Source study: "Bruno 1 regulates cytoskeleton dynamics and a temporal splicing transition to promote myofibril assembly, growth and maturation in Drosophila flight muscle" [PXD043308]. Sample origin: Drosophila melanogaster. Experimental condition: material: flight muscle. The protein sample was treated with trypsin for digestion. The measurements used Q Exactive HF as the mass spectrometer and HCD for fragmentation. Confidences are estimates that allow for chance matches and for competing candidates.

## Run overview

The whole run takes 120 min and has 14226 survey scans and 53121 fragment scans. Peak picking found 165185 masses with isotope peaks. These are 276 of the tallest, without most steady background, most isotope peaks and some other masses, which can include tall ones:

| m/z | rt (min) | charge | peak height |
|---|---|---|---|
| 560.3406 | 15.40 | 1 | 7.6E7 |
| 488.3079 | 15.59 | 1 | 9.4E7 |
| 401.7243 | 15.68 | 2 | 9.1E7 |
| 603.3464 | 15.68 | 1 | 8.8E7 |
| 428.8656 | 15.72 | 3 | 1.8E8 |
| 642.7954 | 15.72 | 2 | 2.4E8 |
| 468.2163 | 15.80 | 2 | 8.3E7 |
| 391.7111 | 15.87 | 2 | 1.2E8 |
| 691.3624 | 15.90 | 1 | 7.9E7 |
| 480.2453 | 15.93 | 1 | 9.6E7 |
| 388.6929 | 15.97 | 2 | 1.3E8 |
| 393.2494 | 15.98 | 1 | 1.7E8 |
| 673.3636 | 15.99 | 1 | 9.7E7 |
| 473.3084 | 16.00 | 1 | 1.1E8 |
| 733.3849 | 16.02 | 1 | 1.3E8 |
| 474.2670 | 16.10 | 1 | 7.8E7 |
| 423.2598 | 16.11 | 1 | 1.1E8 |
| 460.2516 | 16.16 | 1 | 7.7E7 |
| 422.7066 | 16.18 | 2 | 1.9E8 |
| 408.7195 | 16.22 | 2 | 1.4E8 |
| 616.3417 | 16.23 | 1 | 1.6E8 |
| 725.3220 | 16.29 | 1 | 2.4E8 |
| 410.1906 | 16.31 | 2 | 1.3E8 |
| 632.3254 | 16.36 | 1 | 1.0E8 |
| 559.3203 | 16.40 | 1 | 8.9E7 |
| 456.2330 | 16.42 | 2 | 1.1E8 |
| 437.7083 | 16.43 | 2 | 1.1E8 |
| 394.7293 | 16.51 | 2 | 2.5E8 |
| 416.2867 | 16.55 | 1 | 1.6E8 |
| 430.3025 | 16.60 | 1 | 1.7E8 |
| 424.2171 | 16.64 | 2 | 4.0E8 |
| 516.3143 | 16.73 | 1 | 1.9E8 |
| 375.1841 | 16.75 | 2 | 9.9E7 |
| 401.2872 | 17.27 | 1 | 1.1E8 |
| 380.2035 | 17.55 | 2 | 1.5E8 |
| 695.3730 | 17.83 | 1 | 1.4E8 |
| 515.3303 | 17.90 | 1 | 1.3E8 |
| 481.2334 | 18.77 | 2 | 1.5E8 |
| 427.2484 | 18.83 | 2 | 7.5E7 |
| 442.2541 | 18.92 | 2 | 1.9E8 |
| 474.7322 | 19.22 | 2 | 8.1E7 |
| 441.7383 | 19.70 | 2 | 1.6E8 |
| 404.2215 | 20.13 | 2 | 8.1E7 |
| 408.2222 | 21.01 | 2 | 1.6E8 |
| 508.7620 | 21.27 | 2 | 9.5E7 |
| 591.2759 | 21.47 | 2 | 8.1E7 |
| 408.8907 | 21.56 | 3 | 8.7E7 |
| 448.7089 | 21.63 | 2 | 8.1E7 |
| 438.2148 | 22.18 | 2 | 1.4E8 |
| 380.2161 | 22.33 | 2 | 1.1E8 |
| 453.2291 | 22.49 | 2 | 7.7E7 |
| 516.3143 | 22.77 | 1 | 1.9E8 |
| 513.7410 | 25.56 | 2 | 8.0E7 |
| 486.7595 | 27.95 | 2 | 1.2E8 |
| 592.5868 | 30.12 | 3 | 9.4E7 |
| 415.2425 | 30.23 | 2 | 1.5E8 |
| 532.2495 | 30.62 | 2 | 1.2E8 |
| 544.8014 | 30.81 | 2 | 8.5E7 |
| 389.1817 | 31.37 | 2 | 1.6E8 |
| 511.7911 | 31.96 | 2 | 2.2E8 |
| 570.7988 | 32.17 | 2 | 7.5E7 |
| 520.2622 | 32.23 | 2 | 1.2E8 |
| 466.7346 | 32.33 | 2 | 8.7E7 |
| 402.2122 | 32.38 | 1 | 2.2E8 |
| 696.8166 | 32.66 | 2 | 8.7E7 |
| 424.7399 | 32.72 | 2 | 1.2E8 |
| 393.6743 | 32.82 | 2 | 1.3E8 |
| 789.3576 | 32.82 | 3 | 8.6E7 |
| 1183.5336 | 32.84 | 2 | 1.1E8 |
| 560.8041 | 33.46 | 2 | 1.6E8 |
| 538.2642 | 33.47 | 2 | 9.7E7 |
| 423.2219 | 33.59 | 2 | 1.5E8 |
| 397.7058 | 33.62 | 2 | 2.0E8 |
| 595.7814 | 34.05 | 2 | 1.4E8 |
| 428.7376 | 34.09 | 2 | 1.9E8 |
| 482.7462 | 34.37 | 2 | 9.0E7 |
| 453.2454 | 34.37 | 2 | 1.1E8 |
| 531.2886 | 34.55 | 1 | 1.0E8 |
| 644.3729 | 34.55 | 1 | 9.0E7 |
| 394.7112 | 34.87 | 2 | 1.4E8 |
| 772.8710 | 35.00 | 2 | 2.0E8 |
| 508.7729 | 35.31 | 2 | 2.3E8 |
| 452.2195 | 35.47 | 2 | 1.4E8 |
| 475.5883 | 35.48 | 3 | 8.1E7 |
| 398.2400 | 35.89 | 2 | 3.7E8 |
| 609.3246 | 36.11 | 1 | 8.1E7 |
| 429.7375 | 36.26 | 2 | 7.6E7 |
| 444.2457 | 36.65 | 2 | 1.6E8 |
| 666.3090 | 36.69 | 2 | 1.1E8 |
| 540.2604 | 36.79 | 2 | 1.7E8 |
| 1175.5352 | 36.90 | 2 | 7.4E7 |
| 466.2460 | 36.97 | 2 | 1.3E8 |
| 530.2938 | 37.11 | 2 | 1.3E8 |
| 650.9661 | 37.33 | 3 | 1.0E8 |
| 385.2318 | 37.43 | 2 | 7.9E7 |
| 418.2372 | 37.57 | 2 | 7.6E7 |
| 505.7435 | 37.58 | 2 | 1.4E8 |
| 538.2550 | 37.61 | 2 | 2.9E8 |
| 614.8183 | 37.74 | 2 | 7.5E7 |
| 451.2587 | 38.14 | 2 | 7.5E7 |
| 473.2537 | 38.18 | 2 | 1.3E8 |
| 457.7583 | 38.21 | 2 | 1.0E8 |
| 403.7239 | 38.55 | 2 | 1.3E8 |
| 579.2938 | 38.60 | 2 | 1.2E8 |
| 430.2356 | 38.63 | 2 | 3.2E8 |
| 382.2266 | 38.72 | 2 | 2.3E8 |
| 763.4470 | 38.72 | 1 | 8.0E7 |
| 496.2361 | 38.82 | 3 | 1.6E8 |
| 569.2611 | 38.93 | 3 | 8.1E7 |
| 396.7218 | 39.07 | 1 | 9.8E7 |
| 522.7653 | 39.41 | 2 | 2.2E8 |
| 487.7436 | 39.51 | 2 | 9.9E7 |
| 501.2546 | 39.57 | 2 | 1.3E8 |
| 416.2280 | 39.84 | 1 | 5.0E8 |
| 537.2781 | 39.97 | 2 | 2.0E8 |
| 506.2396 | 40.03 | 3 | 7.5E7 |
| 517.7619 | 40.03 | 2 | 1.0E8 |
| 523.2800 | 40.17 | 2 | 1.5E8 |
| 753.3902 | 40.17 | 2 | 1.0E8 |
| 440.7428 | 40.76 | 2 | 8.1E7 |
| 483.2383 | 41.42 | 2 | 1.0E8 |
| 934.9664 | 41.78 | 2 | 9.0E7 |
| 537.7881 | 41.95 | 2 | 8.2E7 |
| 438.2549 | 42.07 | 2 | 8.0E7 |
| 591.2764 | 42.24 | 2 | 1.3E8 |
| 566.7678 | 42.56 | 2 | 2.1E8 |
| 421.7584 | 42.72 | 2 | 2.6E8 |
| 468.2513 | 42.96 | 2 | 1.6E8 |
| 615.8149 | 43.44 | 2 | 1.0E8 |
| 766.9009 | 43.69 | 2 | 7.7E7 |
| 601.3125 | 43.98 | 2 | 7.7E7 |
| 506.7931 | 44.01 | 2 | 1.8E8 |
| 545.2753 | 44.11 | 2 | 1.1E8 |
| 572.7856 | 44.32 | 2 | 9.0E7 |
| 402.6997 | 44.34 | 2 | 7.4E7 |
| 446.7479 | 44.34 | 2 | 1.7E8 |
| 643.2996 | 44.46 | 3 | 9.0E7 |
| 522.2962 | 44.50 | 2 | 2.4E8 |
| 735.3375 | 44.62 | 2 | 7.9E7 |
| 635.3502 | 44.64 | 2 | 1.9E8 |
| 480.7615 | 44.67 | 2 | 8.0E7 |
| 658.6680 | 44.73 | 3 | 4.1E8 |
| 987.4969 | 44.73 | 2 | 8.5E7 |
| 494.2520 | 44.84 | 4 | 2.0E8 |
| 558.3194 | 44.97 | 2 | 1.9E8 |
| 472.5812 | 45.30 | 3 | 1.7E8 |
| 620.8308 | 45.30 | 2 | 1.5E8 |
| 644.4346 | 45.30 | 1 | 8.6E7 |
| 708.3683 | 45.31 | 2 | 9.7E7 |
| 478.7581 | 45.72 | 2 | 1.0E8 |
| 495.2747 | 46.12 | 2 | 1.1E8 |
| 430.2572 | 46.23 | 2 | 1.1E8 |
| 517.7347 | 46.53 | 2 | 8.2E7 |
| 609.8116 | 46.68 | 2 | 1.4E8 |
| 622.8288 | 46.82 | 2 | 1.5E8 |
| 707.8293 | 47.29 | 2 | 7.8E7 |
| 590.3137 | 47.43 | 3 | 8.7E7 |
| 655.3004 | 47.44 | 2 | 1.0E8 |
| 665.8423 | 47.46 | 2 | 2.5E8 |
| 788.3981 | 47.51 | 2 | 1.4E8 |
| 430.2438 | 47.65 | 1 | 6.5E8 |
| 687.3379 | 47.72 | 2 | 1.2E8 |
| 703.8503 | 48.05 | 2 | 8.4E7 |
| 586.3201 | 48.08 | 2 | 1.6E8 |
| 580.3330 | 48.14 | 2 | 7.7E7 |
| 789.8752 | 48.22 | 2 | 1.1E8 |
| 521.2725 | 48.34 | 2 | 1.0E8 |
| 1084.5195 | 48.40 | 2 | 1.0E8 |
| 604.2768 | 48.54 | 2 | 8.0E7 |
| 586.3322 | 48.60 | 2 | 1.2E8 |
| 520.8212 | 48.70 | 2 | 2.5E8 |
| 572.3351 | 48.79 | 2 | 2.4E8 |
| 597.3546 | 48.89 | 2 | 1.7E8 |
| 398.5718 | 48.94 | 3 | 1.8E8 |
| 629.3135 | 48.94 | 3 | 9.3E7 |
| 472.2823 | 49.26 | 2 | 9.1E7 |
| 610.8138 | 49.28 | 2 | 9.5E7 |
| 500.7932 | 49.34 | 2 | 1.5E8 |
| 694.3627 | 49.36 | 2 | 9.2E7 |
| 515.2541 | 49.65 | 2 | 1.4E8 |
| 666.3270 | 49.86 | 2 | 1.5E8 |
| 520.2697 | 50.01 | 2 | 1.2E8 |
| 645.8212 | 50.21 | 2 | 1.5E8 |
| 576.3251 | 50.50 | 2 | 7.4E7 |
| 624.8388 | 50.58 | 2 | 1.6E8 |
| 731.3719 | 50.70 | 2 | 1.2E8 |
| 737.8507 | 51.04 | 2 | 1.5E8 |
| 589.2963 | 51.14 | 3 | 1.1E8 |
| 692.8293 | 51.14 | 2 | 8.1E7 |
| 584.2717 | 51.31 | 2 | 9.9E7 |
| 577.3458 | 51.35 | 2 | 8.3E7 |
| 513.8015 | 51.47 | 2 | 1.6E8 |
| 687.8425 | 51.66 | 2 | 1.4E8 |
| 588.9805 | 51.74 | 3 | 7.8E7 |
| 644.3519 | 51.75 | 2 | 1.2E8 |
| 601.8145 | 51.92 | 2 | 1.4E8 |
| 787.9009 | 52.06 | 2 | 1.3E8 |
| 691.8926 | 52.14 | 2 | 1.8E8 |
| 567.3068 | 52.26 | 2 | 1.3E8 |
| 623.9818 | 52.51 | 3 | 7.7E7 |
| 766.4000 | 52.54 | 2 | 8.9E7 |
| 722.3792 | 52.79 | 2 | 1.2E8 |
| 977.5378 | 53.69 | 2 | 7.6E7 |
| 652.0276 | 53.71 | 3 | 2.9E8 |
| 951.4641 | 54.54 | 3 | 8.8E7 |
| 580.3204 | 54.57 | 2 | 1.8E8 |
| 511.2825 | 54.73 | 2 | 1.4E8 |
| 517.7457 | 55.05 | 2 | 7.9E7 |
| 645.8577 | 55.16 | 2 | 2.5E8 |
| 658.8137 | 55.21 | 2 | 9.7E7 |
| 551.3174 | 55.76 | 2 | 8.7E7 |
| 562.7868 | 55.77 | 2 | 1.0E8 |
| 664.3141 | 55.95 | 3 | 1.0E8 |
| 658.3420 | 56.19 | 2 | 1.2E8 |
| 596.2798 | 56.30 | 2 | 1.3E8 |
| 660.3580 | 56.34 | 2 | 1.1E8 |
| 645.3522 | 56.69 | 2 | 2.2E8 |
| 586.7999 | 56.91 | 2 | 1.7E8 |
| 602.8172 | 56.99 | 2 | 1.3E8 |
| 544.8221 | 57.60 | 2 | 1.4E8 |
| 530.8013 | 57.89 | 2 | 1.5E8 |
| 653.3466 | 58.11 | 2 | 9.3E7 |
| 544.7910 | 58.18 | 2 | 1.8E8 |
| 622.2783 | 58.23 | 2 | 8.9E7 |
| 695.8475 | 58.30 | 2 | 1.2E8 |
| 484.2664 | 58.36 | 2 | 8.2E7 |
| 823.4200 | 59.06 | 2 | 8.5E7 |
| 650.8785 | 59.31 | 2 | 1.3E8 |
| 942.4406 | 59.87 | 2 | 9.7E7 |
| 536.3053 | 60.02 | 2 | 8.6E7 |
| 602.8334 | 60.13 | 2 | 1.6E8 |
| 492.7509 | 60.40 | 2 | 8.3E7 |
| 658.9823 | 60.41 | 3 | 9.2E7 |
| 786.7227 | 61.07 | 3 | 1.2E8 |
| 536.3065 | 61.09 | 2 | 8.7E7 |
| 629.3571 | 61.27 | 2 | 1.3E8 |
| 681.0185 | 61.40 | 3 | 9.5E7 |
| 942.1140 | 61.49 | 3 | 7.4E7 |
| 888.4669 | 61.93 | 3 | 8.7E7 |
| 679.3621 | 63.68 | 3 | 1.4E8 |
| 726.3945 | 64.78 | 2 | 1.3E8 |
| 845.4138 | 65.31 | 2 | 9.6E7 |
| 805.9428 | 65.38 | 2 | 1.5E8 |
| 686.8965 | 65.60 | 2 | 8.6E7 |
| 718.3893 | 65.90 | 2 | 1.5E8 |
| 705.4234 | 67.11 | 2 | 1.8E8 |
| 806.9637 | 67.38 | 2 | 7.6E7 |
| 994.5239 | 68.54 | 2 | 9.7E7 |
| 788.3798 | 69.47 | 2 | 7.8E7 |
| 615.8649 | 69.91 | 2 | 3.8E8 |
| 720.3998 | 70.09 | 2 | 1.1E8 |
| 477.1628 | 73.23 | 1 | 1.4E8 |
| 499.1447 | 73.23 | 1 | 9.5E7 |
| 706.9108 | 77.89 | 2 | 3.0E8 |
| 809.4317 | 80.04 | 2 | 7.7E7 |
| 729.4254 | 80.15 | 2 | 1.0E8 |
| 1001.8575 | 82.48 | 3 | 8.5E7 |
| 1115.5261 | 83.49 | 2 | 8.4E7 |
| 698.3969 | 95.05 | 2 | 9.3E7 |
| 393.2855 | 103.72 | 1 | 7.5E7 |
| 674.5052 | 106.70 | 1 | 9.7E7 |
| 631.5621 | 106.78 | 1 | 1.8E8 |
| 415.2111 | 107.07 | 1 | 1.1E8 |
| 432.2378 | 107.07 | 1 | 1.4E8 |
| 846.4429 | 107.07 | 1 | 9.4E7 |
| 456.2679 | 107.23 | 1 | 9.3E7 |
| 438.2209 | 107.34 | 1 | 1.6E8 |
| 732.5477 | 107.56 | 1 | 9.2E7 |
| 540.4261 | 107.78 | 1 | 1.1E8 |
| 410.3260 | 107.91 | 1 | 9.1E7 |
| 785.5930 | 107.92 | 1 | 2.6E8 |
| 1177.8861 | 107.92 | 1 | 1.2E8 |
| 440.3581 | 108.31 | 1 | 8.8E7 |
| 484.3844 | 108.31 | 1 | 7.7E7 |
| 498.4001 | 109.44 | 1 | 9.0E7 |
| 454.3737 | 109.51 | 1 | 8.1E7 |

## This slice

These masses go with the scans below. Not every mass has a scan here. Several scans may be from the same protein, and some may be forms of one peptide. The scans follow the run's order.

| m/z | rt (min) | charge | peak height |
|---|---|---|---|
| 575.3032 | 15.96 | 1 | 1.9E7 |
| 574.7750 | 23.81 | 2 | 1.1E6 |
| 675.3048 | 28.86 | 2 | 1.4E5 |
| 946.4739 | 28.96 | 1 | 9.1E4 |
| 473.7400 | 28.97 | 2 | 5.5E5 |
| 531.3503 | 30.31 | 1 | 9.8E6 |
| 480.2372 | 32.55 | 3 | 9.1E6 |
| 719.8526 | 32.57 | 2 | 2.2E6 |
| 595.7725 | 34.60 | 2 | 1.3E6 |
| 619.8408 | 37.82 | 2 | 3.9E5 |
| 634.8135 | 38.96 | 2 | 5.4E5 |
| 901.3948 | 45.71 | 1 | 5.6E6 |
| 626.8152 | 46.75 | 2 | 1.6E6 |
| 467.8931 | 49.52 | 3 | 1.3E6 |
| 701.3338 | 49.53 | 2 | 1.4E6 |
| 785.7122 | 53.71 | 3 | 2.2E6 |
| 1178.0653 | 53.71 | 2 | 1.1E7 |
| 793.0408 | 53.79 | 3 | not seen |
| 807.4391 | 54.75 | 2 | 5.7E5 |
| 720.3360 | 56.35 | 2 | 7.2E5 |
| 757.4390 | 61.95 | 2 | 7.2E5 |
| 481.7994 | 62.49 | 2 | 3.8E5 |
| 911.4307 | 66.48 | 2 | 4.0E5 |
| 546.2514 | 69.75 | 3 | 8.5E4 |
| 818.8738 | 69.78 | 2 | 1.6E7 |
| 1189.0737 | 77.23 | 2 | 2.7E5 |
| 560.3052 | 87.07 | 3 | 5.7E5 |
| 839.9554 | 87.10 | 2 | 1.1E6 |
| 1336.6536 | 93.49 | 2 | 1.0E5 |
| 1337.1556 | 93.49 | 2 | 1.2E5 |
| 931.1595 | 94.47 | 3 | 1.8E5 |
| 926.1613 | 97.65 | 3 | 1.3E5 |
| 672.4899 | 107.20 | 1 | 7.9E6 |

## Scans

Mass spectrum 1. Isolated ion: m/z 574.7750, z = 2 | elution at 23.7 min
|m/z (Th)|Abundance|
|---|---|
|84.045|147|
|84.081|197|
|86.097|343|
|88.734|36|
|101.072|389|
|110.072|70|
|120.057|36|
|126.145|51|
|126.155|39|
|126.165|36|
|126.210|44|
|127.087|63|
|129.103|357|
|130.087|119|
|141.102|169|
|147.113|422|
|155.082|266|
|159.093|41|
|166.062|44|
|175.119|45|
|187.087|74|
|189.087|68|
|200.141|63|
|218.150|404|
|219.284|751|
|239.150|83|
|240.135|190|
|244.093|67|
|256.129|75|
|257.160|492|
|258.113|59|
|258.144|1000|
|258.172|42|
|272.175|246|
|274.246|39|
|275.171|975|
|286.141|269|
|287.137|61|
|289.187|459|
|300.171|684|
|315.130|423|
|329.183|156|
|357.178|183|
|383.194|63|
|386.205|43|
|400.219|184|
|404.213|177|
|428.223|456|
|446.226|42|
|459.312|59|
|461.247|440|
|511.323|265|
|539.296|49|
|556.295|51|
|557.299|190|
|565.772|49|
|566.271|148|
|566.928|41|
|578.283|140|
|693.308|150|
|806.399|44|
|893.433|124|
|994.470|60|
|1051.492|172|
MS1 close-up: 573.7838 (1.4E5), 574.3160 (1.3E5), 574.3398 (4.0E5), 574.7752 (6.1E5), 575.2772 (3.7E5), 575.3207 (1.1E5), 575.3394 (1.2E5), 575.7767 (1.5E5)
Peptide call: unknown

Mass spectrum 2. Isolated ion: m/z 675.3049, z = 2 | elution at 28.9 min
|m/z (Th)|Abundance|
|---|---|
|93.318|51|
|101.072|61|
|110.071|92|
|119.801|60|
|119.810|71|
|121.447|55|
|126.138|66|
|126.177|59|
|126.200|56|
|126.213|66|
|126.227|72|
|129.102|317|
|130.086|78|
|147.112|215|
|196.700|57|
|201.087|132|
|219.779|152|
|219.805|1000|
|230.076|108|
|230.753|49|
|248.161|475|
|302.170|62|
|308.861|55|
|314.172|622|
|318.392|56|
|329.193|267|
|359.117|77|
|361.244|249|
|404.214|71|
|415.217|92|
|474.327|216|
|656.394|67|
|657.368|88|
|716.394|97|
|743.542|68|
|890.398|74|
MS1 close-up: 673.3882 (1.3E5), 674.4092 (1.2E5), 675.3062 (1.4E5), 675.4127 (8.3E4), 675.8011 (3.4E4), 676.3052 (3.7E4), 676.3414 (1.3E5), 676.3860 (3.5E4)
Peptide call: NDEQM[Oxidation]AQLQEK
Match confidence: 99%
Source protein: Protein lava lamp (lva, Q8MSS1)
Ion assignments: 314.172 (y5-H2O++) | 129.102 (y1-H2O) | 147.112 (y1) | 230.076 (b2) | 716.394 (y6) | 130.086 (y1-NH3) | 359.117 (b3) | 404.214 (y3) | 101.072 (imm. Q)

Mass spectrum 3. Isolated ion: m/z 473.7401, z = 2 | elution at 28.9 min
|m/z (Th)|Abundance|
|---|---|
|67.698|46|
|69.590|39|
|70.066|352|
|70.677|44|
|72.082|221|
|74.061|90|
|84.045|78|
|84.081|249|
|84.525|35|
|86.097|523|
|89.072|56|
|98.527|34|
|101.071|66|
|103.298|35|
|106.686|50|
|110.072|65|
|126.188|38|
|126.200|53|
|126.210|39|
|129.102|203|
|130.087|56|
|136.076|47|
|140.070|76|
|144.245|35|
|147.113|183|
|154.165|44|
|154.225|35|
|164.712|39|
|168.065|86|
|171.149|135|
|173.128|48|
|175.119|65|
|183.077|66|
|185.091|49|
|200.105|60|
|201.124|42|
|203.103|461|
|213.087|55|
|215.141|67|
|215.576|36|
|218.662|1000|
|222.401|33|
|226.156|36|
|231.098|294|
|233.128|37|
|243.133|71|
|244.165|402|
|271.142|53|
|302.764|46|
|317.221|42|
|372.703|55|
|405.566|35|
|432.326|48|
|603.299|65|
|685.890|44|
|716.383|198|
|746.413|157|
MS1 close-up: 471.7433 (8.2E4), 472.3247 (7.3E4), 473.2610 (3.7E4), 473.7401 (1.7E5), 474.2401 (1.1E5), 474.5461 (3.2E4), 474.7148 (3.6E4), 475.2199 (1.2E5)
Peptide call: TELETEPK
Match confidence: 95%
Source protein: Ubiquitin-like modifier-activating enzyme 5 (Uba5, Q9VYY3)
Ion assignments: 86.097 (imm. L/I) | 203.103 (a2) | 244.165 (y2) | 70.066 (imm. P) | 231.098 (b2) | 84.081 (imm. K-NH3) | 129.102 (y1-H2O) | 716.383 (y6) | 147.113 (y1) | 74.061 (a1) | 84.045 (imm. E-H2O) | 243.133 (int EL) | 215.141 (int EL-CO) | 603.299 (y5) | 130.087 (y1-NH3) | 213.087 (b2-H2O) | 226.156 (y2-H2O)

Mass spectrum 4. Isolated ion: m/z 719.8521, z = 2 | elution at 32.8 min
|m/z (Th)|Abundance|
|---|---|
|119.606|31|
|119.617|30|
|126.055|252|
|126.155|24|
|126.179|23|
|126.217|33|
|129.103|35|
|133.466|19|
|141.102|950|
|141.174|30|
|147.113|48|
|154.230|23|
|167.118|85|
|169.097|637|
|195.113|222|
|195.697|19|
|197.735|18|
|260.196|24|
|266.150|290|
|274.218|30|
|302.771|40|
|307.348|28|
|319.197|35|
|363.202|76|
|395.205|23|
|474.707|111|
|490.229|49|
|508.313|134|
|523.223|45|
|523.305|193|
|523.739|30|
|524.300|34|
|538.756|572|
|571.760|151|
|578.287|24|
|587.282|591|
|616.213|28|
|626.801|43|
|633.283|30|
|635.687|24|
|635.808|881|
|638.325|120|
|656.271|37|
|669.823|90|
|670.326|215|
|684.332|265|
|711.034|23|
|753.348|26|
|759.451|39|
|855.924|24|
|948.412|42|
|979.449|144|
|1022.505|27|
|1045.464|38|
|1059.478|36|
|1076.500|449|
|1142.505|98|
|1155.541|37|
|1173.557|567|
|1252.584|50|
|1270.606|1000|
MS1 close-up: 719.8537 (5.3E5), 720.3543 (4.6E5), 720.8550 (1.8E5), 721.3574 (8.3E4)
Peptide call: APPPPPEDDGYRK
Match confidence: 99%
Source protein: Flightin (fln, P35554)
Ion assignments: 1270.606 (y11) | 141.102 (a2) | 635.808 (y11++) | 169.097 (b2) | 587.282 (y10++) | 538.756 (y9++) | 1173.557 (y10) | 1076.500 (y9) | 266.150 (b3) | 684.332 (y12++) | 195.113 (int PP) | 523.305 (y4) | 979.449 (y8) | 638.325 (y5) | 167.118 (int PP-CO) | 363.202 (b4) | 1252.584 (y11-H2O) | 490.229 (y8++) | 147.113 (y1) | 626.801 (y11-H2O++) | 1155.541 (y10-H2O) | 1059.478 (y9-NH3) | 129.103 (y1-H2O) | 753.348 (y6)

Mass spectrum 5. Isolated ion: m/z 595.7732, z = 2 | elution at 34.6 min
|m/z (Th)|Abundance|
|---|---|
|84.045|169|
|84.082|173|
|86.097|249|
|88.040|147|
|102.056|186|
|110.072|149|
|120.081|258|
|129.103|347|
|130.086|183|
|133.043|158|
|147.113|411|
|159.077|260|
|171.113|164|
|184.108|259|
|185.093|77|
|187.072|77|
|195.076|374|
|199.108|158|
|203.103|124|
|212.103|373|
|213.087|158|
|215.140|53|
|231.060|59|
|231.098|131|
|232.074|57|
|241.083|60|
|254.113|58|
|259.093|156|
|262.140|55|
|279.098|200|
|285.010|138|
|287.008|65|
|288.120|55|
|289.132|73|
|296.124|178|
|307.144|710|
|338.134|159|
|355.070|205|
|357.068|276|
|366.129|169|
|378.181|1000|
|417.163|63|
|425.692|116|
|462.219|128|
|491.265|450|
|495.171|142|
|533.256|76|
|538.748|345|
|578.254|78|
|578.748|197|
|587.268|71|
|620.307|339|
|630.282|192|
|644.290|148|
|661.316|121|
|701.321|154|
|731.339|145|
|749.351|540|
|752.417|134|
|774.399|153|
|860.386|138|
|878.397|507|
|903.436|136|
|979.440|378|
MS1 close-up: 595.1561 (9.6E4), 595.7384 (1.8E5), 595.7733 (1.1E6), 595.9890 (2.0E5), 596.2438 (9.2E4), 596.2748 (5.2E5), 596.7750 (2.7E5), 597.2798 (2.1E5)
Peptide call: no peptide assigned

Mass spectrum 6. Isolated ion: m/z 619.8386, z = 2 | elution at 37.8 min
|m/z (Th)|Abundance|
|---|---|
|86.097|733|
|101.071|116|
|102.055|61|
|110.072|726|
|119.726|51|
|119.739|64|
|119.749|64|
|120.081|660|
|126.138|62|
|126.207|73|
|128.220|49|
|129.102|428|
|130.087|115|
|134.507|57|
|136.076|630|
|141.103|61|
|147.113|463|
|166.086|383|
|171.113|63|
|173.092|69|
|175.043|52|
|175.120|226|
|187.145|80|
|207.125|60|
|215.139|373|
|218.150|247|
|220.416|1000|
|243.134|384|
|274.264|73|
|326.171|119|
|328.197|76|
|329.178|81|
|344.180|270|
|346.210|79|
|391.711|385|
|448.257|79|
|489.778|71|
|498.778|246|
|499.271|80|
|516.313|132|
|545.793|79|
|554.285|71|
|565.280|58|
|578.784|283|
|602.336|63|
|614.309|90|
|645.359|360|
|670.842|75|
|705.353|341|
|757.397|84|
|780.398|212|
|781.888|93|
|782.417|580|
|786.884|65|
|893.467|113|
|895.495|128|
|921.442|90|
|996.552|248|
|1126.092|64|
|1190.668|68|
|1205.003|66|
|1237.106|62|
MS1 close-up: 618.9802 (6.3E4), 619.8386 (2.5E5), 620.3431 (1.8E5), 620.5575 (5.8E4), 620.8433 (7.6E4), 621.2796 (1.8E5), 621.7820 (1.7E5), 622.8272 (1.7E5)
Peptide call: LETLHEGIQAK
Match confidence: 99%
Source protein: Protein lava lamp (lva, Q8MSS1)
Ion assignments: 86.097 (imm. L/I) | 110.072 (imm. H) | 782.417 (y7) | 147.113 (y1) | 129.102 (y1-H2O) | 391.711 (y7++) | 243.134 (b2) | 215.139 (a2) | 645.359 (y6) | 705.353 (b6-H2O) | 344.180 (b3) | 996.552 (y9) | 218.150 (y2) | 498.778 (y9++) | 780.398 (b7) | 516.313 (y5) | 895.495 (y8) | 326.171 (b3-H2O) | 101.071 (imm. Q) | 130.087 (y1-NH3) | 893.467 (b8) | 329.178 (y3-NH3) | 346.210 (y3) | 448.257 (y8++) | 328.197 (y3-H2O) | 554.285 (y10-H2O++) | 489.778 (y9-H2O++) | 171.113 (int GI) | 102.055 (imm. E)

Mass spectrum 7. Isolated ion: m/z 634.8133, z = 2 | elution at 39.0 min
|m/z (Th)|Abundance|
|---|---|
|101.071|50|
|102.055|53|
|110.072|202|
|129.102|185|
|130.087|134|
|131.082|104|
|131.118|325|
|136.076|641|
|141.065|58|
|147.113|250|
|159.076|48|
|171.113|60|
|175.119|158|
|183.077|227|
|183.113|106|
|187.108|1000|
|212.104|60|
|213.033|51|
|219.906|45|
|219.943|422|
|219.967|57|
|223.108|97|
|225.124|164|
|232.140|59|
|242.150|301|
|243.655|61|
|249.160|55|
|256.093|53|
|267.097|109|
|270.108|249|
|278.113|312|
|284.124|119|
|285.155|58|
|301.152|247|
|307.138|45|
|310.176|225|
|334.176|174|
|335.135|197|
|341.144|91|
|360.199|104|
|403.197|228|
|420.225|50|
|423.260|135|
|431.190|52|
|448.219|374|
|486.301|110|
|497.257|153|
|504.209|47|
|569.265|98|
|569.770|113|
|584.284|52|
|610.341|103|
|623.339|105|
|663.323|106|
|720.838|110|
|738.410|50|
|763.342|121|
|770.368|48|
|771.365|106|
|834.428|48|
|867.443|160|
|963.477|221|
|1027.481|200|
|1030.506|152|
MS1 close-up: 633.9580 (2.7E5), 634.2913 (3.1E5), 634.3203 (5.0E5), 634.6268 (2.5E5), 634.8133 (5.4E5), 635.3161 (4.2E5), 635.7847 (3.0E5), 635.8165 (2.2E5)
Peptide call: IQEQM[Oxidation]AEIYK
Match confidence: 99%
Source protein: Bleomycin hydrolase (Dmel\CG1440, X2JEJ0)
Ion assignments: 136.076 (imm. Y) | 242.150 (b2) | 147.113 (y1) | 310.176 (y2) | 963.477 (y8-CH4SO) | 1027.481 (y8) | 129.102 (y1-H2O) | 225.124 (b2-NH3) | 423.260 (y3) | 130.087 (y1-NH3) | 569.770 (y9-H2O++ 13C) | 623.339 (y5) | 569.265 (y9-H2O++) | 102.055 (imm. E) | 101.071 (imm. Q) | 770.368 (y6)

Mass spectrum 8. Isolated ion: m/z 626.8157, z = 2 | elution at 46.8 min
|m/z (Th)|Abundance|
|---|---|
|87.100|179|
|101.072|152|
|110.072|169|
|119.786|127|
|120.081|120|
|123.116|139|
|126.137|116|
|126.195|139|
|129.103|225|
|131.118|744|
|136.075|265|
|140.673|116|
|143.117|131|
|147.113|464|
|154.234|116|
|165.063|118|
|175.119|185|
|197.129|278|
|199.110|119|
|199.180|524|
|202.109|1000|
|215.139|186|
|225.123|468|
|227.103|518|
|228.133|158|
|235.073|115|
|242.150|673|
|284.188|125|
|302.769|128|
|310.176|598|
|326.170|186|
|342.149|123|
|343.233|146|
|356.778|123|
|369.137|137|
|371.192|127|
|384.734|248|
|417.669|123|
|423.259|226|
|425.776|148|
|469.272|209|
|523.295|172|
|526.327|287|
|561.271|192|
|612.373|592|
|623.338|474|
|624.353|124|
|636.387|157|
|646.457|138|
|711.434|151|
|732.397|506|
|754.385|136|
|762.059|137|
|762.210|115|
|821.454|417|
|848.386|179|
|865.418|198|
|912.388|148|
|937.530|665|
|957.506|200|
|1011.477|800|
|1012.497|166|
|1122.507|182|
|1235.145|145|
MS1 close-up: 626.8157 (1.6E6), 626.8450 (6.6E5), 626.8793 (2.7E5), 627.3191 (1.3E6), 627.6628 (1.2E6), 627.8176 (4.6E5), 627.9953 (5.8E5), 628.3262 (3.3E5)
Relative to scan 7, this peptide measures about 16.00 Da lighter. Recurring here: that scan's b2, y1, y2, y3 and y5. Shifted by that mass: scan 7's y6 to 754.385, y8 to 1011.477.
Peptide call: IQEQMAEIYK
Match confidence: 99%
Source protein: Bleomycin hydrolase (Dmel\CG1440, X2JEJ0)
Ion assignments: 1011.477 (y8) | 242.150 (b2) | 310.176 (y2) | 623.338 (y5) | 225.123 (b2-NH3) | 147.113 (y1) | 136.075 (imm. Y) | 423.259 (y3) | 129.103 (y1-H2O) | 865.418 (y7-NH3) | 561.271 (y9-H2O++) | 1122.507 (y9-NH3) | 101.072 (imm. Q) | 754.385 (y6) | 371.192 (b3)

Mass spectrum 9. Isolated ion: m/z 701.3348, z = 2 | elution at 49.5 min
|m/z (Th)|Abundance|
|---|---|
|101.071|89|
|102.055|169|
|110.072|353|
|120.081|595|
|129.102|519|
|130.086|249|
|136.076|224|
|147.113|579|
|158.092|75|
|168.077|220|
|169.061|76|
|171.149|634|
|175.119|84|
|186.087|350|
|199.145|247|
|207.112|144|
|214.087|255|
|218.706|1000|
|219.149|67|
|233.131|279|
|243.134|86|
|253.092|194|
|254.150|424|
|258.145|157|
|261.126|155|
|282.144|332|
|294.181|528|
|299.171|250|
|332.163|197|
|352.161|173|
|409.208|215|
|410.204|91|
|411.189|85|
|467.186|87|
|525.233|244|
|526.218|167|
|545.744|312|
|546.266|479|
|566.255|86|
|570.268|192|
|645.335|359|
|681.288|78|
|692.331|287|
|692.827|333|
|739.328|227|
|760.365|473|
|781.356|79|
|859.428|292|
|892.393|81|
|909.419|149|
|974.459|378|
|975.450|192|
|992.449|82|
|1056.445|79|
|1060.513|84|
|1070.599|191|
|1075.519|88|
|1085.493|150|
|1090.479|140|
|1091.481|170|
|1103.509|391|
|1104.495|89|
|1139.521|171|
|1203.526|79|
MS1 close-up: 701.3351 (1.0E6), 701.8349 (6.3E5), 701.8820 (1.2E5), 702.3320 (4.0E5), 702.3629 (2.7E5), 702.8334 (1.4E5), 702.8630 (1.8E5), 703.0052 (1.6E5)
Peptide call: QGIEDVDVHDFK
Match confidence: 99%
Source protein: Bleomycin hydrolase (Dmel\CG1440, X2JEJ0)
Ion assignments: 120.081 (imm. F) | 147.113 (y1) | 294.181 (y2) | 129.102 (y1-H2O) | 546.266 (y4) | 760.365 (y6) | 1103.509 (y9) | 974.459 (y8) | 645.335 (y5) | 110.072 (imm. H) | 186.087 (b2) | 692.827 (precursor-NH3++) | 282.144 (b3-NH3) | 545.744 (b10-H2O++) | 859.428 (y7) | 692.331 (precursor-H2O++) | 299.171 (b3) | 130.086 (y1-NH3) | 525.233 (b5-H2O) | 739.328 (b7-H2O) | 168.077 (b2-H2O) | 409.208 (y3) | 253.092 (int HD) | 975.450 (b9-H2O) | 352.161 (int DVH) | 1091.481 (b10-H2O 13C) | 102.055 (imm. E) | 526.218 (b5-NH3) | 1085.493 (y9-H2O) | 1090.479 (b10-H2O) | 410.204 (b4-H2O) | 101.071 (a1) | 467.186 (int DVHD) | 243.134 (int IE) | 411.189 (b4-NH3) | 169.061 (b2-NH3) | 158.092 (a2)

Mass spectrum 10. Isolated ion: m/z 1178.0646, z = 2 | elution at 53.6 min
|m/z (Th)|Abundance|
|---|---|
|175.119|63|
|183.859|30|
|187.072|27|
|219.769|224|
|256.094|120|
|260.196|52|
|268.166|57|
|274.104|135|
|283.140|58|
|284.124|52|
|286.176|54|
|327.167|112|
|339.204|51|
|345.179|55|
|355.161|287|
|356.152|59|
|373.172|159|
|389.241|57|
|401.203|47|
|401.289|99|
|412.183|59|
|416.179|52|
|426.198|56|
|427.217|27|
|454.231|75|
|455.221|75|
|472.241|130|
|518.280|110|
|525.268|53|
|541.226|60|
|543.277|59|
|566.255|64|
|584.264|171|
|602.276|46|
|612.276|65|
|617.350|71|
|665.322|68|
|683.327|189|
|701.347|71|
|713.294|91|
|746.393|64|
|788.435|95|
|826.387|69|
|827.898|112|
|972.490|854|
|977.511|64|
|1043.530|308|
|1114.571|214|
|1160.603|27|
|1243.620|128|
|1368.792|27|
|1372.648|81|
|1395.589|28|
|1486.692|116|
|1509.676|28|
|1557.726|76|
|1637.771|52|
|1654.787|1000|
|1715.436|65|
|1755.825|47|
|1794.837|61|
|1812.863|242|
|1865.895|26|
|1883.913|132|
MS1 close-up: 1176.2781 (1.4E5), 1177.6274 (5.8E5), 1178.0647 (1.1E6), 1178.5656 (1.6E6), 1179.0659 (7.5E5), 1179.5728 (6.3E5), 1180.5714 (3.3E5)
Peptide call: ADSVVAGTPANEEAAPEEVEEIK
Match confidence: 99%
Source protein: Flightin (fln, P35554)
Ion assignments: 1654.787 (y15) | 972.490 (y8) | 1043.530 (y9) | 355.161 (b4-H2O) | 1812.863 (y17) | 1114.571 (y10) | 683.327 (b8-H2O) | 373.172 (b4) | 274.104 (b3) | 1883.913 (y18) | 472.241 (b5) | 1243.620 (y11) | 256.094 (b3-H2O) | 1486.692 (y13) | 827.898 (y15++) | 327.167 (int AGTP) | 518.280 (y4) | 1372.648 (y12) | 1557.726 (y14) | 454.231 (b5-H2O) | 617.350 (y5) | 701.347 (b8) | 746.393 (y6) | 1794.837 (y17-H2O) | 541.226 (int PANEE) | 412.183 (int PANE) | 543.277 (b6) | 283.140 (int PAN) | 268.166 (int SVV-H2O) | 389.241 (y3) | 345.179 (a4) | 286.176 (int SVV) | 525.268 (b6-H2O) | 260.196 (y2) | 1637.771 (y15-NH3) | 1755.825 (y16) | 401.203 (int DSVV) | 187.072 (b2) | 1865.895 (y18-H2O)

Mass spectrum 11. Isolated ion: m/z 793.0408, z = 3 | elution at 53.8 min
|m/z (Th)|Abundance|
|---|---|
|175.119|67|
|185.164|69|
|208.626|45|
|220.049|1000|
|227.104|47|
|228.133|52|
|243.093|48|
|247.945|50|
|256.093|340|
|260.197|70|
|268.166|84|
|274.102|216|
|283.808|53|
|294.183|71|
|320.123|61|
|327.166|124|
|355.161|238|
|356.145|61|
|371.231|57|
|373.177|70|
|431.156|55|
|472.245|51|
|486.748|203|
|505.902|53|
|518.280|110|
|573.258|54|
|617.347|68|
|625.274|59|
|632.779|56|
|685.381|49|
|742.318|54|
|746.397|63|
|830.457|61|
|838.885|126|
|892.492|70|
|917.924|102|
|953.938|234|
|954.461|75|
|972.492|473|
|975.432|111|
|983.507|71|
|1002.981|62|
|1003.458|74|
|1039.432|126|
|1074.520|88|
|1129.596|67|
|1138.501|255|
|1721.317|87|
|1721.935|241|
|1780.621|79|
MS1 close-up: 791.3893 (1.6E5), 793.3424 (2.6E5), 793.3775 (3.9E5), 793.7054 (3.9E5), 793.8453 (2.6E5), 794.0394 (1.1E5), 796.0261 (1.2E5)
Peptide call: ADSVVAGTPANEEAAPEEVEEIK + a sodium ion in place of a proton (+21.982 Da) (site open)
Match confidence: 40%
Source protein: Flightin (fln, P35554), if the peptide is right
Ion assignments: 972.492 (y8) | 256.093 (b3-H2O) | 355.161 (b4-H2O) | 274.102 (b3) | 486.748 (y8++) | 838.885 (y15++) | 327.166 (int AGTP) | 518.280 (y4) | 917.924 (y17++) | 954.461 (y8-H2O) | 260.197 (y2) | 373.177 (b4) | 617.347 (y5) | 746.397 (y6) | 1002.981 (y19++) | 356.145 (int PEE) | 371.231 (y3-H2O) | 228.133 (int VAG) | 472.245 (b5)

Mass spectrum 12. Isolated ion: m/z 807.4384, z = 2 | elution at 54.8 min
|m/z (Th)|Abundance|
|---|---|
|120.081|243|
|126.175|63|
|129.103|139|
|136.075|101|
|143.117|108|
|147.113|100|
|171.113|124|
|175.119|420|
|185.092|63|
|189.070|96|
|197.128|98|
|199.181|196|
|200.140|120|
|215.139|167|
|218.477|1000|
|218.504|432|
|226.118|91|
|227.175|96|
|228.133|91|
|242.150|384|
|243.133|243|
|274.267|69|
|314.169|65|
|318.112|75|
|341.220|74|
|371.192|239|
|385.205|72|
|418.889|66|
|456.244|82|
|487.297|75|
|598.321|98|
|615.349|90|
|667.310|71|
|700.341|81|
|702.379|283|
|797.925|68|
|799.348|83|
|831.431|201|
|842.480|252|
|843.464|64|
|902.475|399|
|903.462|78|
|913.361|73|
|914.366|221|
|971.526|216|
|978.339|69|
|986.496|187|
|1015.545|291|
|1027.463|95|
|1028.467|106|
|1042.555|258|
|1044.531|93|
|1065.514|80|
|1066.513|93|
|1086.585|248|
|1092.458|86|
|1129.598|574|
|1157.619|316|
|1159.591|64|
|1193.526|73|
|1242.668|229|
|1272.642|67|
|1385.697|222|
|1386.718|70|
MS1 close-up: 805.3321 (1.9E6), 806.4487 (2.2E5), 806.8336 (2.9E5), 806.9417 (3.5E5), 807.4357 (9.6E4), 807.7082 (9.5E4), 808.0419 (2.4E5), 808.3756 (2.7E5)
Peptide call: LEQLSAENLQLQAR isolated at M+1
Match confidence: 99%
Source protein: Protein lava lamp (lva, Q8MSS1)
Ion assignments: 1129.598 (y10) | 175.119 (y1) | 1042.555 (y9) | 842.480 (y7) | 243.133 (b2) | 371.192 (b3) | 1242.668 (y11) | 971.526 (y8) | 215.139 (a2) | 598.321 (y5-NH3) | 615.349 (y5) | 487.297 (y4) | 797.925 (precursor-H2O++)

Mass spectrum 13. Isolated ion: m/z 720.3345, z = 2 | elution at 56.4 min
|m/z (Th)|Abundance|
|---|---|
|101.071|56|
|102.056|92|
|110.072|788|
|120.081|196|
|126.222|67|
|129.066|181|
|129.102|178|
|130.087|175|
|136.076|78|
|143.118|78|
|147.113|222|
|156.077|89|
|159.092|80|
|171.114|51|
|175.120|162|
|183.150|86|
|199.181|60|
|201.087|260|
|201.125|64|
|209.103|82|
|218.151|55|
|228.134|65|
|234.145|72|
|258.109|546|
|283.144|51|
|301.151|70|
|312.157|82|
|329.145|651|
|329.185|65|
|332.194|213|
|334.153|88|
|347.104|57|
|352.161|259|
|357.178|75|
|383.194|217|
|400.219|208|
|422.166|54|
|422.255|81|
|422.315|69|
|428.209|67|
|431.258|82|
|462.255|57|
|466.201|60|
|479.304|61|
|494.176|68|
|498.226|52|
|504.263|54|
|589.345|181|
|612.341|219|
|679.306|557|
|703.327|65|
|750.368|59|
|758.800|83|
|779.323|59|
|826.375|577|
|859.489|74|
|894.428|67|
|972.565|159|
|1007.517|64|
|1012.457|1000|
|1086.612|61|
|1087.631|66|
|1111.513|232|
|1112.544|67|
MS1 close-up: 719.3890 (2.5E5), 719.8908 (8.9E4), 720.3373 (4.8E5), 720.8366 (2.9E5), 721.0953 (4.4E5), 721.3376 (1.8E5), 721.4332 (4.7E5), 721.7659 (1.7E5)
Peptide call: AGEAVWFGC[Carbamidomethyl]EVSK
Match confidence: 99%
Source protein: Bleomycin hydrolase (Dmel\CG1440, X2JEJ0)
Ion assignments: 1012.457 (y8) | 329.145 (b4) | 826.375 (y7) | 679.306 (y6) | 258.109 (b3) | 201.087 (int EA) | 1111.513 (y9) | 147.113 (y1) | 400.219 (a5) | 120.081 (imm. F) | 129.066 (b2) | 129.102 (y1-H2O) | 130.087 (y1-NH3) | 102.056 (imm. E) | 334.153 (int WF) | 159.092 (imm. W) | 143.118 (int AV-CO) | 357.178 (int GEAV) | 234.145 (y2) | 301.151 (a4) | 428.209 (b5) | 462.255 (y4) | 347.104 (int GC[Carbamidomethyl]E) | 101.071 (a2) | 504.263 (int AVWF) | 171.114 (int AV)
Likely co-fragmented peptide: DVHNLTDVLVNAK (2+, m/z 719.39): 218.151 (y2) | 332.194 (y3) | 352.161 (b3) | 431.258 (y4) | 466.201 (b4) | 859.489 (y8) | 894.428 (b8) | 972.565 (y9) | 1007.517 (b9) | 1086.612 (y10)

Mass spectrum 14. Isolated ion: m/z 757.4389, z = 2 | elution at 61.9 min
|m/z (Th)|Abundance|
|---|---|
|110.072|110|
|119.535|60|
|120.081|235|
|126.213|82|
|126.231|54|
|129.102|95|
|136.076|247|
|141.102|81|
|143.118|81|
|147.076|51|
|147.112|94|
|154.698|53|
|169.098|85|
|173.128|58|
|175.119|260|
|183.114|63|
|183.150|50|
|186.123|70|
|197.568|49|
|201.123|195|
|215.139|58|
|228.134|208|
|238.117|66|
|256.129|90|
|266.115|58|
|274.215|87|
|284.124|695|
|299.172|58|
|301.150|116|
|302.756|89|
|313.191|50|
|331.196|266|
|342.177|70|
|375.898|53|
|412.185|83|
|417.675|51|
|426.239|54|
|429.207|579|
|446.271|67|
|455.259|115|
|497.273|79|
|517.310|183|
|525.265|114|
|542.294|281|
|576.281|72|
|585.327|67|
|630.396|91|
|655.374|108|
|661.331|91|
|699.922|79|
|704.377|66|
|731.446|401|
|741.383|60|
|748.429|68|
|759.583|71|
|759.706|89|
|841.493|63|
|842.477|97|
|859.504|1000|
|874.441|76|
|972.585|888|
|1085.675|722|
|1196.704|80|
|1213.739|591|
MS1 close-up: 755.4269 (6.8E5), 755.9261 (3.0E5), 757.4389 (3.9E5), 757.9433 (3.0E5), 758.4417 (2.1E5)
Peptide call: DK[Carbamidomethyl]QLIQTLAASIR
Match confidence: 60%
Not ruled out: [Carbamidomethyl]-DKQLIQTLAASIR (15%)
Source protein: Flightin (fln, P35554), if the peptide is right
Ion assignments under the best match: 859.504 (y8) | 972.585 (y9) | 1085.675 (y10) | 284.124 (b2-NH3) | 1213.739 (y11) | 429.207 (b3) | 731.446 (y7) | 542.294 (b4) | 175.119 (y1) | 201.123 (int SI) | 517.310 (y5) | 301.150 (b2) | 525.265 (b4-NH3) | 655.374 (b5) | 842.477 (y8-NH3) | 630.396 (y6) | 412.185 (b3-NH3) | 1196.704 (y11-NH3) | 699.922 (y12++) | 748.429 (precursor-H2O++) | 446.271 (y4) | 183.114 (int SI-H2O) | 841.493 (y8-H2O) | 173.128 (int SI-CO) | 215.139 (int TL)

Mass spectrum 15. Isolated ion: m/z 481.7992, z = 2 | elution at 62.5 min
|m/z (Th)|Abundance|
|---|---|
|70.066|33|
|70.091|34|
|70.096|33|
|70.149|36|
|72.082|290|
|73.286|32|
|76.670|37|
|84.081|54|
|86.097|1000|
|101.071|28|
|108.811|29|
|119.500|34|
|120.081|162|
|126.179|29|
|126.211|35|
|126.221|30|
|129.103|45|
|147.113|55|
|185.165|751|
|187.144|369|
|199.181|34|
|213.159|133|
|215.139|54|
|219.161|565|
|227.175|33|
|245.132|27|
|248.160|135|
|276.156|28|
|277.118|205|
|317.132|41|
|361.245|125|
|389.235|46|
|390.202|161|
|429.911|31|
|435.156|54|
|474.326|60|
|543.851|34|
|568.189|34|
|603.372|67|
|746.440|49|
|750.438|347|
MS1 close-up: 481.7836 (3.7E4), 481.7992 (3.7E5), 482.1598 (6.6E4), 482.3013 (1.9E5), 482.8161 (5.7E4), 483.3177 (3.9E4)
Peptide call: LVFEILTK
Match confidence: 99%
Source protein: Protein lava lamp (lva, Q8MSS1)
Ion assignments: 86.097 (imm. L/I) | 185.165 (a2) | 187.144 (int LT-CO) | 750.438 (y6) | 72.082 (imm. V) | 277.118 (int FE) | 120.081 (imm. F) | 390.202 (int FEI) | 248.160 (y2) | 213.159 (b2) | 361.245 (y3) | 603.372 (y5) | 474.326 (y4) | 147.113 (y1) | 215.139 (int LT) | 84.081 (imm. K-NH3) | 129.103 (y1-H2O) | 199.181 (int IL-CO) | 227.175 (int IL)

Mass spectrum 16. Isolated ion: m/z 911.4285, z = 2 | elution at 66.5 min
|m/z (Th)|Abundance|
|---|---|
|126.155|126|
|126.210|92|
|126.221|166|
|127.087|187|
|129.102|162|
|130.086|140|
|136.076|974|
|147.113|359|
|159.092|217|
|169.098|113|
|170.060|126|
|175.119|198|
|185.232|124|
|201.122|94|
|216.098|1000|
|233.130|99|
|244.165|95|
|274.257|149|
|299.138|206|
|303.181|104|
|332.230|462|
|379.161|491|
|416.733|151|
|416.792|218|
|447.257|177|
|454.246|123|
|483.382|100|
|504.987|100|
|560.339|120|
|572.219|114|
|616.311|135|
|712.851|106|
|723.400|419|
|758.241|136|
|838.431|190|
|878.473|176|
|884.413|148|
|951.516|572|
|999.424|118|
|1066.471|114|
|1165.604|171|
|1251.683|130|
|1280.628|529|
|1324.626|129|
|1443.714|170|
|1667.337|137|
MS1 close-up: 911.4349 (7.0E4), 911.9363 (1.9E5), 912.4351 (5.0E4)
Peptide call: TNYYDDVIDYIDK[Carbamidomethyl]K
Match confidence: 75%
Source protein: Flightin (fln, P35554), if the peptide is right
Ion assignments: 216.098 (b2) | 136.076 (imm. Y) | 951.516 (y7) | 1280.628 (y10) | 379.161 (b3) | 332.230 (y2) | 723.400 (y5) | 147.113 (y1) | 838.431 (y6) | 447.257 (y3) | 1165.604 (y9) | 1443.714 (y11) | 129.102 (y1-H2O) | 130.086 (y1-NH3) | 560.339 (y4)

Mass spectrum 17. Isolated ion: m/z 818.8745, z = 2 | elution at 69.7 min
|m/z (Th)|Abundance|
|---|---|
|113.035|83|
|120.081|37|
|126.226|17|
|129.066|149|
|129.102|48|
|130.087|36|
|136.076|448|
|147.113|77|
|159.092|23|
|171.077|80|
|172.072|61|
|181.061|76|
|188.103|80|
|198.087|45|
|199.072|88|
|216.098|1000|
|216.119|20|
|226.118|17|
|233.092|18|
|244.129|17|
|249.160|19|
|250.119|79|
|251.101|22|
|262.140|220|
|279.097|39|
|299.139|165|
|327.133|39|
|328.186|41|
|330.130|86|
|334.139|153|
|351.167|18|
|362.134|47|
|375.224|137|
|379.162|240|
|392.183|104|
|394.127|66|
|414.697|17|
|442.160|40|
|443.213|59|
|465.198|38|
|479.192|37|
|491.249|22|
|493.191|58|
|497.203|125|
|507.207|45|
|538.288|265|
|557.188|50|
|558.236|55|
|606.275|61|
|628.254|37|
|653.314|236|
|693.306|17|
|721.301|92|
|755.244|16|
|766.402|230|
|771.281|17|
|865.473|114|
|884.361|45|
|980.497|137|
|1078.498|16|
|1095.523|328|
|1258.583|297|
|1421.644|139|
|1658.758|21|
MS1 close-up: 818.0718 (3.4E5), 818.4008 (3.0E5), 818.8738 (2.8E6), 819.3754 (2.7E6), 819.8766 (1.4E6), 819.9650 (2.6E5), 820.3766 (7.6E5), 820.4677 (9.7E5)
Peptide call: TNYYDDVIDYIDK
Match confidence: 99%
Source protein: Flightin (fln, P35554)
Ion assignments: 216.098 (b2) | 136.076 (imm. Y) | 1095.523 (y9) | 1258.583 (y10) | 538.288 (y4) | 379.162 (b3) | 653.314 (y5) | 766.402 (y6) | 262.140 (y2) | 299.139 (int YY-CO) | 1421.644 (y11) | 980.497 (y8) | 375.224 (y3) | 865.473 (y7) | 392.183 (int IDY) | 199.072 (b2-NH3) | 330.130 (int DDV) | 188.103 (a2) | 147.113 (y1) | 394.127 (int YDD) | 443.213 (int DDVI) | 493.191 (int YDDV) | 557.188 (int YYDD) | 129.102 (y1-H2O) | 362.134 (b3-NH3) | 198.087 (b2-H2O) | 507.207 (int DYID) | 328.186 (int DVI) | 442.160 (int YYD) | 279.097 (int YD) | 327.133 (int YY) | 130.087 (y1-NH3) | 251.101 (int YD-CO) | 491.249 (int VIDY) | 351.167 (a3) | 244.129 (y2-H2O) | 1078.498 (y9-NH3)

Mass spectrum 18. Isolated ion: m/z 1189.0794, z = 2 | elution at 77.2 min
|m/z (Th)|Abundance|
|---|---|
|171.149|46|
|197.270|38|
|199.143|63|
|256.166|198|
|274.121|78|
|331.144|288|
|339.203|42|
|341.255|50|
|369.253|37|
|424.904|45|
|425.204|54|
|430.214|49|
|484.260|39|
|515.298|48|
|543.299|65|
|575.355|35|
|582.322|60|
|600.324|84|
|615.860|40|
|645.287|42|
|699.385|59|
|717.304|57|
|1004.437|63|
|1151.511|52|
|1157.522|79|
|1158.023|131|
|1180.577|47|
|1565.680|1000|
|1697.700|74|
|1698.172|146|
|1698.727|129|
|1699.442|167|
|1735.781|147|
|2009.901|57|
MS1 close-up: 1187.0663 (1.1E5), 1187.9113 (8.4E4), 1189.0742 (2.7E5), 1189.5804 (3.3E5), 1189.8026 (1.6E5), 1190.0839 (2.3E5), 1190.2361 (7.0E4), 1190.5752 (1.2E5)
Peptide call: VVGIC[Carbamidomethyl]LGIPSETFTWEYYDK
Match confidence: 99%
Source protein: Bleomycin hydrolase (Dmel\CG1440, X2JEJ0)
Ion assignments: 1565.680 (y12) | 331.144 (int GIC[Carbamidomethyl]) | 256.166 (b3) | 1735.781 (y14) | 274.121 (int IC[Carbamidomethyl]) | 199.143 (b2) | 1004.437 (y7) | 699.385 (b7) | 717.304 (y5) | 425.204 (y3) | 1151.511 (y8) | 341.255 (a4) | 430.214 (int VGIC[Carbamidomethyl]) | 1180.577 (precursor-NH3++) | 171.149 (a2) | 369.253 (b4)

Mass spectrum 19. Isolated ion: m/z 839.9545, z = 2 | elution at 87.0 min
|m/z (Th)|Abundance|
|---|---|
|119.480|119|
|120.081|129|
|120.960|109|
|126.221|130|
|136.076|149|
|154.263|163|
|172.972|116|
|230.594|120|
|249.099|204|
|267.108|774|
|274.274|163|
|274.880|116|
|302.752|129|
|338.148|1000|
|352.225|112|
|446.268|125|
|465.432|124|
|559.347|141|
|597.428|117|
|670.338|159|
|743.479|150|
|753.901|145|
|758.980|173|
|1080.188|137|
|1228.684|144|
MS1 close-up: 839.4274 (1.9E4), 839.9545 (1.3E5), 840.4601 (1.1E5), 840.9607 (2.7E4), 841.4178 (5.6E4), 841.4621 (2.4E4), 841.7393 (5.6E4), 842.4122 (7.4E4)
Peptide call: [Acetyl]-SHAIDELQAIIADLK
Match confidence: 90%
Source protein: Ubiquitin-like modifier-activating enzyme 5 (Uba5, Q9VYY3)
Ion assignments: 338.148 (b3) | 267.108 (b2) | 249.099 (b2-H2O) | 743.479 (y7) | 1228.684 (y11) | 559.347 (y5) | 446.268 (y4)

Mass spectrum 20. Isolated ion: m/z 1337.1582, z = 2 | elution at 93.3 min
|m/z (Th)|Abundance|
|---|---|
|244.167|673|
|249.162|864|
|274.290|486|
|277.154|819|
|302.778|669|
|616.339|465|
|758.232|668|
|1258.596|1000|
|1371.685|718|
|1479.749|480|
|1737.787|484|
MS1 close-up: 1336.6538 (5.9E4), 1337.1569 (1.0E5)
Peptide call: YLLNFGEVSDYLGYNALSDFFPK isolated at M+1
Match confidence: 60%
Source protein: Ubiquitin-like modifier-activating enzyme 5 (Uba5, Q9VYY3), if the peptide is right
Ion assignments: 1258.596 (y11) | 249.162 (a2) | 277.154 (b2) | 1371.685 (y12) | 244.167 (y2)

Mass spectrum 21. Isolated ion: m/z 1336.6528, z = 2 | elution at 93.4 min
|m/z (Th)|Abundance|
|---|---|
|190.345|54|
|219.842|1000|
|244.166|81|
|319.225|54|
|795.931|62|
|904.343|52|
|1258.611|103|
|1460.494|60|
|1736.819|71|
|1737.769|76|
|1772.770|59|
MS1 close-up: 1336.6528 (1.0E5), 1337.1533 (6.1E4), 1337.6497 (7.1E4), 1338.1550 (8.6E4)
Peptide call: YLLNFGEVSDYLGYNALSDFFPK
Match confidence: 60%
Source protein: Ubiquitin-like modifier-activating enzyme 5 (Uba5, Q9VYY3), if the peptide is right
Ion assignments: 1258.611 (y11) | 244.166 (y2) | 1736.819 (y15)

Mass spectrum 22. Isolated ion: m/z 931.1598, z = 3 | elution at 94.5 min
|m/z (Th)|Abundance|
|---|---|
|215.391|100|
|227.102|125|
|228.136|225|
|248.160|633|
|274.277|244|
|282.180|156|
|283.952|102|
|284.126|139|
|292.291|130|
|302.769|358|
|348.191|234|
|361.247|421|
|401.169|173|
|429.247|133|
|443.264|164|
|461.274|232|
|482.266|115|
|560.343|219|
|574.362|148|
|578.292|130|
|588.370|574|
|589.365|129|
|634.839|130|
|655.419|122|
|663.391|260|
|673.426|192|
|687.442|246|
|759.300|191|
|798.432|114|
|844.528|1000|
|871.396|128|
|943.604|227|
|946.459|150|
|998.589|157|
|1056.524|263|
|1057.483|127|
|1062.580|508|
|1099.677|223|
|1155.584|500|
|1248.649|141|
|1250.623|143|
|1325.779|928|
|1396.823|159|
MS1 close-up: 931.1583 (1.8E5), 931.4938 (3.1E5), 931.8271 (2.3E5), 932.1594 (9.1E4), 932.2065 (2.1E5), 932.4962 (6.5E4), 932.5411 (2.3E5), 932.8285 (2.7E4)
Peptide call: LVSFLLLDPTSDGGQWDM[Oxidation]LVNLITK
Match confidence: 90%
Source protein: Bleomycin hydrolase (Dmel\CG1440, X2JEJ0)
Ion assignments: 248.160 (y2) | 588.370 (y5) | 1062.580 (y9) | 361.247 (y3) | 687.442 (y6) | 348.191 (int SFL) | 461.274 (int SFLL) | 560.343 (b5) | 673.426 (b6) | 401.169 (int DPTS) | 998.589 (b9) | 282.180 (b3-H2O) | 429.247 (b4-H2O) | 655.419 (b6-H2O)

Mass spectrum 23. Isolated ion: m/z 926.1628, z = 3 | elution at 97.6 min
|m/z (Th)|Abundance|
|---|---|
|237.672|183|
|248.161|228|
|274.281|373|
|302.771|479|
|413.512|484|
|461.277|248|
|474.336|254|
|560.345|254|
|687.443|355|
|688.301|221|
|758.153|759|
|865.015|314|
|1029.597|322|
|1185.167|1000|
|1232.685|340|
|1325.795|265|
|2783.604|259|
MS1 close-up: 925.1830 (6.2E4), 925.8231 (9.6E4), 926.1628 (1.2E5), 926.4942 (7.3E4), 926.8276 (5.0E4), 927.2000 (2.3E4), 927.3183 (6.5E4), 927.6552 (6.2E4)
Peptide call: LVSFLLLDPTSDGGQWDMLVNLITK isolated at M+1
Match confidence: 60%
Source protein: Bleomycin hydrolase (Dmel\CG1440, X2JEJ0), if the peptide is right
Ion assignments: 687.443 (y6) | 1232.685 (y10) | 474.336 (y4) | 560.345 (b5) | 461.277 (int SFLL) | 248.161 (y2) | 237.672 (y4++)

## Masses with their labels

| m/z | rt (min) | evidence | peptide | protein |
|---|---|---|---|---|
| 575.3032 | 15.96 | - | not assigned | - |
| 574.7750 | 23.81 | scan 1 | not assigned | - |
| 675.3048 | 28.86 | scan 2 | NDEQM[Oxidation]AQLQEK | lva |
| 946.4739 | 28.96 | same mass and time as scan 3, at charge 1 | TELETEPK | Uba5 |
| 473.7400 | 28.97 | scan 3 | TELETEPK | Uba5 |
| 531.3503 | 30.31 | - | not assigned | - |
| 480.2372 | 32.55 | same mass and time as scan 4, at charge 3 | APPPPPEDDGYRK | fln |
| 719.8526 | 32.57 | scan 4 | APPPPPEDDGYRK | fln |
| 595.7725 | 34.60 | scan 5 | not assigned | - |
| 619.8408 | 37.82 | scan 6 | LETLHEGIQAK | lva |
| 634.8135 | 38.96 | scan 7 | IQEQM[Oxidation]AEIYK | Bleomycin hydrolase (X2JEJ0) |
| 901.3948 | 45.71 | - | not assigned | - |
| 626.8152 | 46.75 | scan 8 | IQEQMAEIYK | Bleomycin hydrolase (X2JEJ0) |
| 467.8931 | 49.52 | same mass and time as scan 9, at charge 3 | QGIEDVDVHDFK | Bleomycin hydrolase (X2JEJ0) |
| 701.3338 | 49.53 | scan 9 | QGIEDVDVHDFK | Bleomycin hydrolase (X2JEJ0) |
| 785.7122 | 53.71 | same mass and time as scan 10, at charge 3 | ADSVVAGTPANEEAAPEEVEEIK | fln |
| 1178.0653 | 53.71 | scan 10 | ADSVVAGTPANEEAAPEEVEEIK | fln |
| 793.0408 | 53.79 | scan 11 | ADSVVAGTPANEEAAPEEVEEIK + a sodium ion in place of a proton (+21.982 Da) (site open) (only a guess) | fln, if the peptide is right |
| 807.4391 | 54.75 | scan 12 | LEQLSAENLQLQAR isolated at M+1 | lva |
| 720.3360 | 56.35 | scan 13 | AGEAVWFGC[Carbamidomethyl]EVSK | Bleomycin hydrolase (X2JEJ0) |
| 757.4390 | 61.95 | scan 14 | DK[Carbamidomethyl]QLIQTLAASIR (uncertain) | fln, if the peptide is right |
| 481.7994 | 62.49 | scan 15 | LVFEILTK | lva |
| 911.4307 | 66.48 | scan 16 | TNYYDDVIDYIDK[Carbamidomethyl]K (uncertain) | fln, if the peptide is right |
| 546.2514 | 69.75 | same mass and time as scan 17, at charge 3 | TNYYDDVIDYIDK | fln |
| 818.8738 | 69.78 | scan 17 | TNYYDDVIDYIDK | fln |
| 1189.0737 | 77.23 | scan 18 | VVGIC[Carbamidomethyl]LGIPSETFTWEYYDK | Bleomycin hydrolase (X2JEJ0) |
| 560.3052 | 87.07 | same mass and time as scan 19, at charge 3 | [Acetyl]-SHAIDELQAIIADLK | Uba5 |
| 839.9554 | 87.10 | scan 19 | [Acetyl]-SHAIDELQAIIADLK | Uba5 |
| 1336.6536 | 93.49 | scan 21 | YLLNFGEVSDYLGYNALSDFFPK (uncertain) | Uba5, if the peptide is right |
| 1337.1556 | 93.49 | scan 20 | YLLNFGEVSDYLGYNALSDFFPK isolated at M+1 (uncertain) | Uba5, if the peptide is right |
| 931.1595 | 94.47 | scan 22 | LVSFLLLDPTSDGGQWDM[Oxidation]LVNLITK | Bleomycin hydrolase (X2JEJ0) |
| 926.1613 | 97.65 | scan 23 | LVSFLLLDPTSDGGQWDMLVNLITK isolated at M+1 (uncertain) | Bleomycin hydrolase (X2JEJ0), if the peptide is right |
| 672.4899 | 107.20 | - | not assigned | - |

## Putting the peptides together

- Scans 2, 6, 12 and 15: 4 peptides of Protein lava lamp (lva, Q8MSS1). These scans cover residues 683-696, 1391-1401, 2292-2302 and 2325-2332 of its 2779 residues.
- Scans 3 and 19: 2 peptides of Ubiquitin-like modifier-activating enzyme 5 (Uba5, Q9VYY3). These scans cover residues 2-24 of its 404 residues. Scans 20 and 21 may belong here too.
- Scans 4, 10 and 17: 3 peptides of Flightin (fln, P35554). These scans cover residues 42-77 and 101-113 of its 182 residues. Scans 11, 14 and 16 may belong here too.
- Scans 7, 8, 9, 13, 18 and 22: 5 peptides of Bleomycin hydrolase (Dmel\CG1440, X2JEJ0). These scans cover residues 229-253, 306-335, 415-427 and 433-444 of its 551 residues. Scan 23 may belong here too.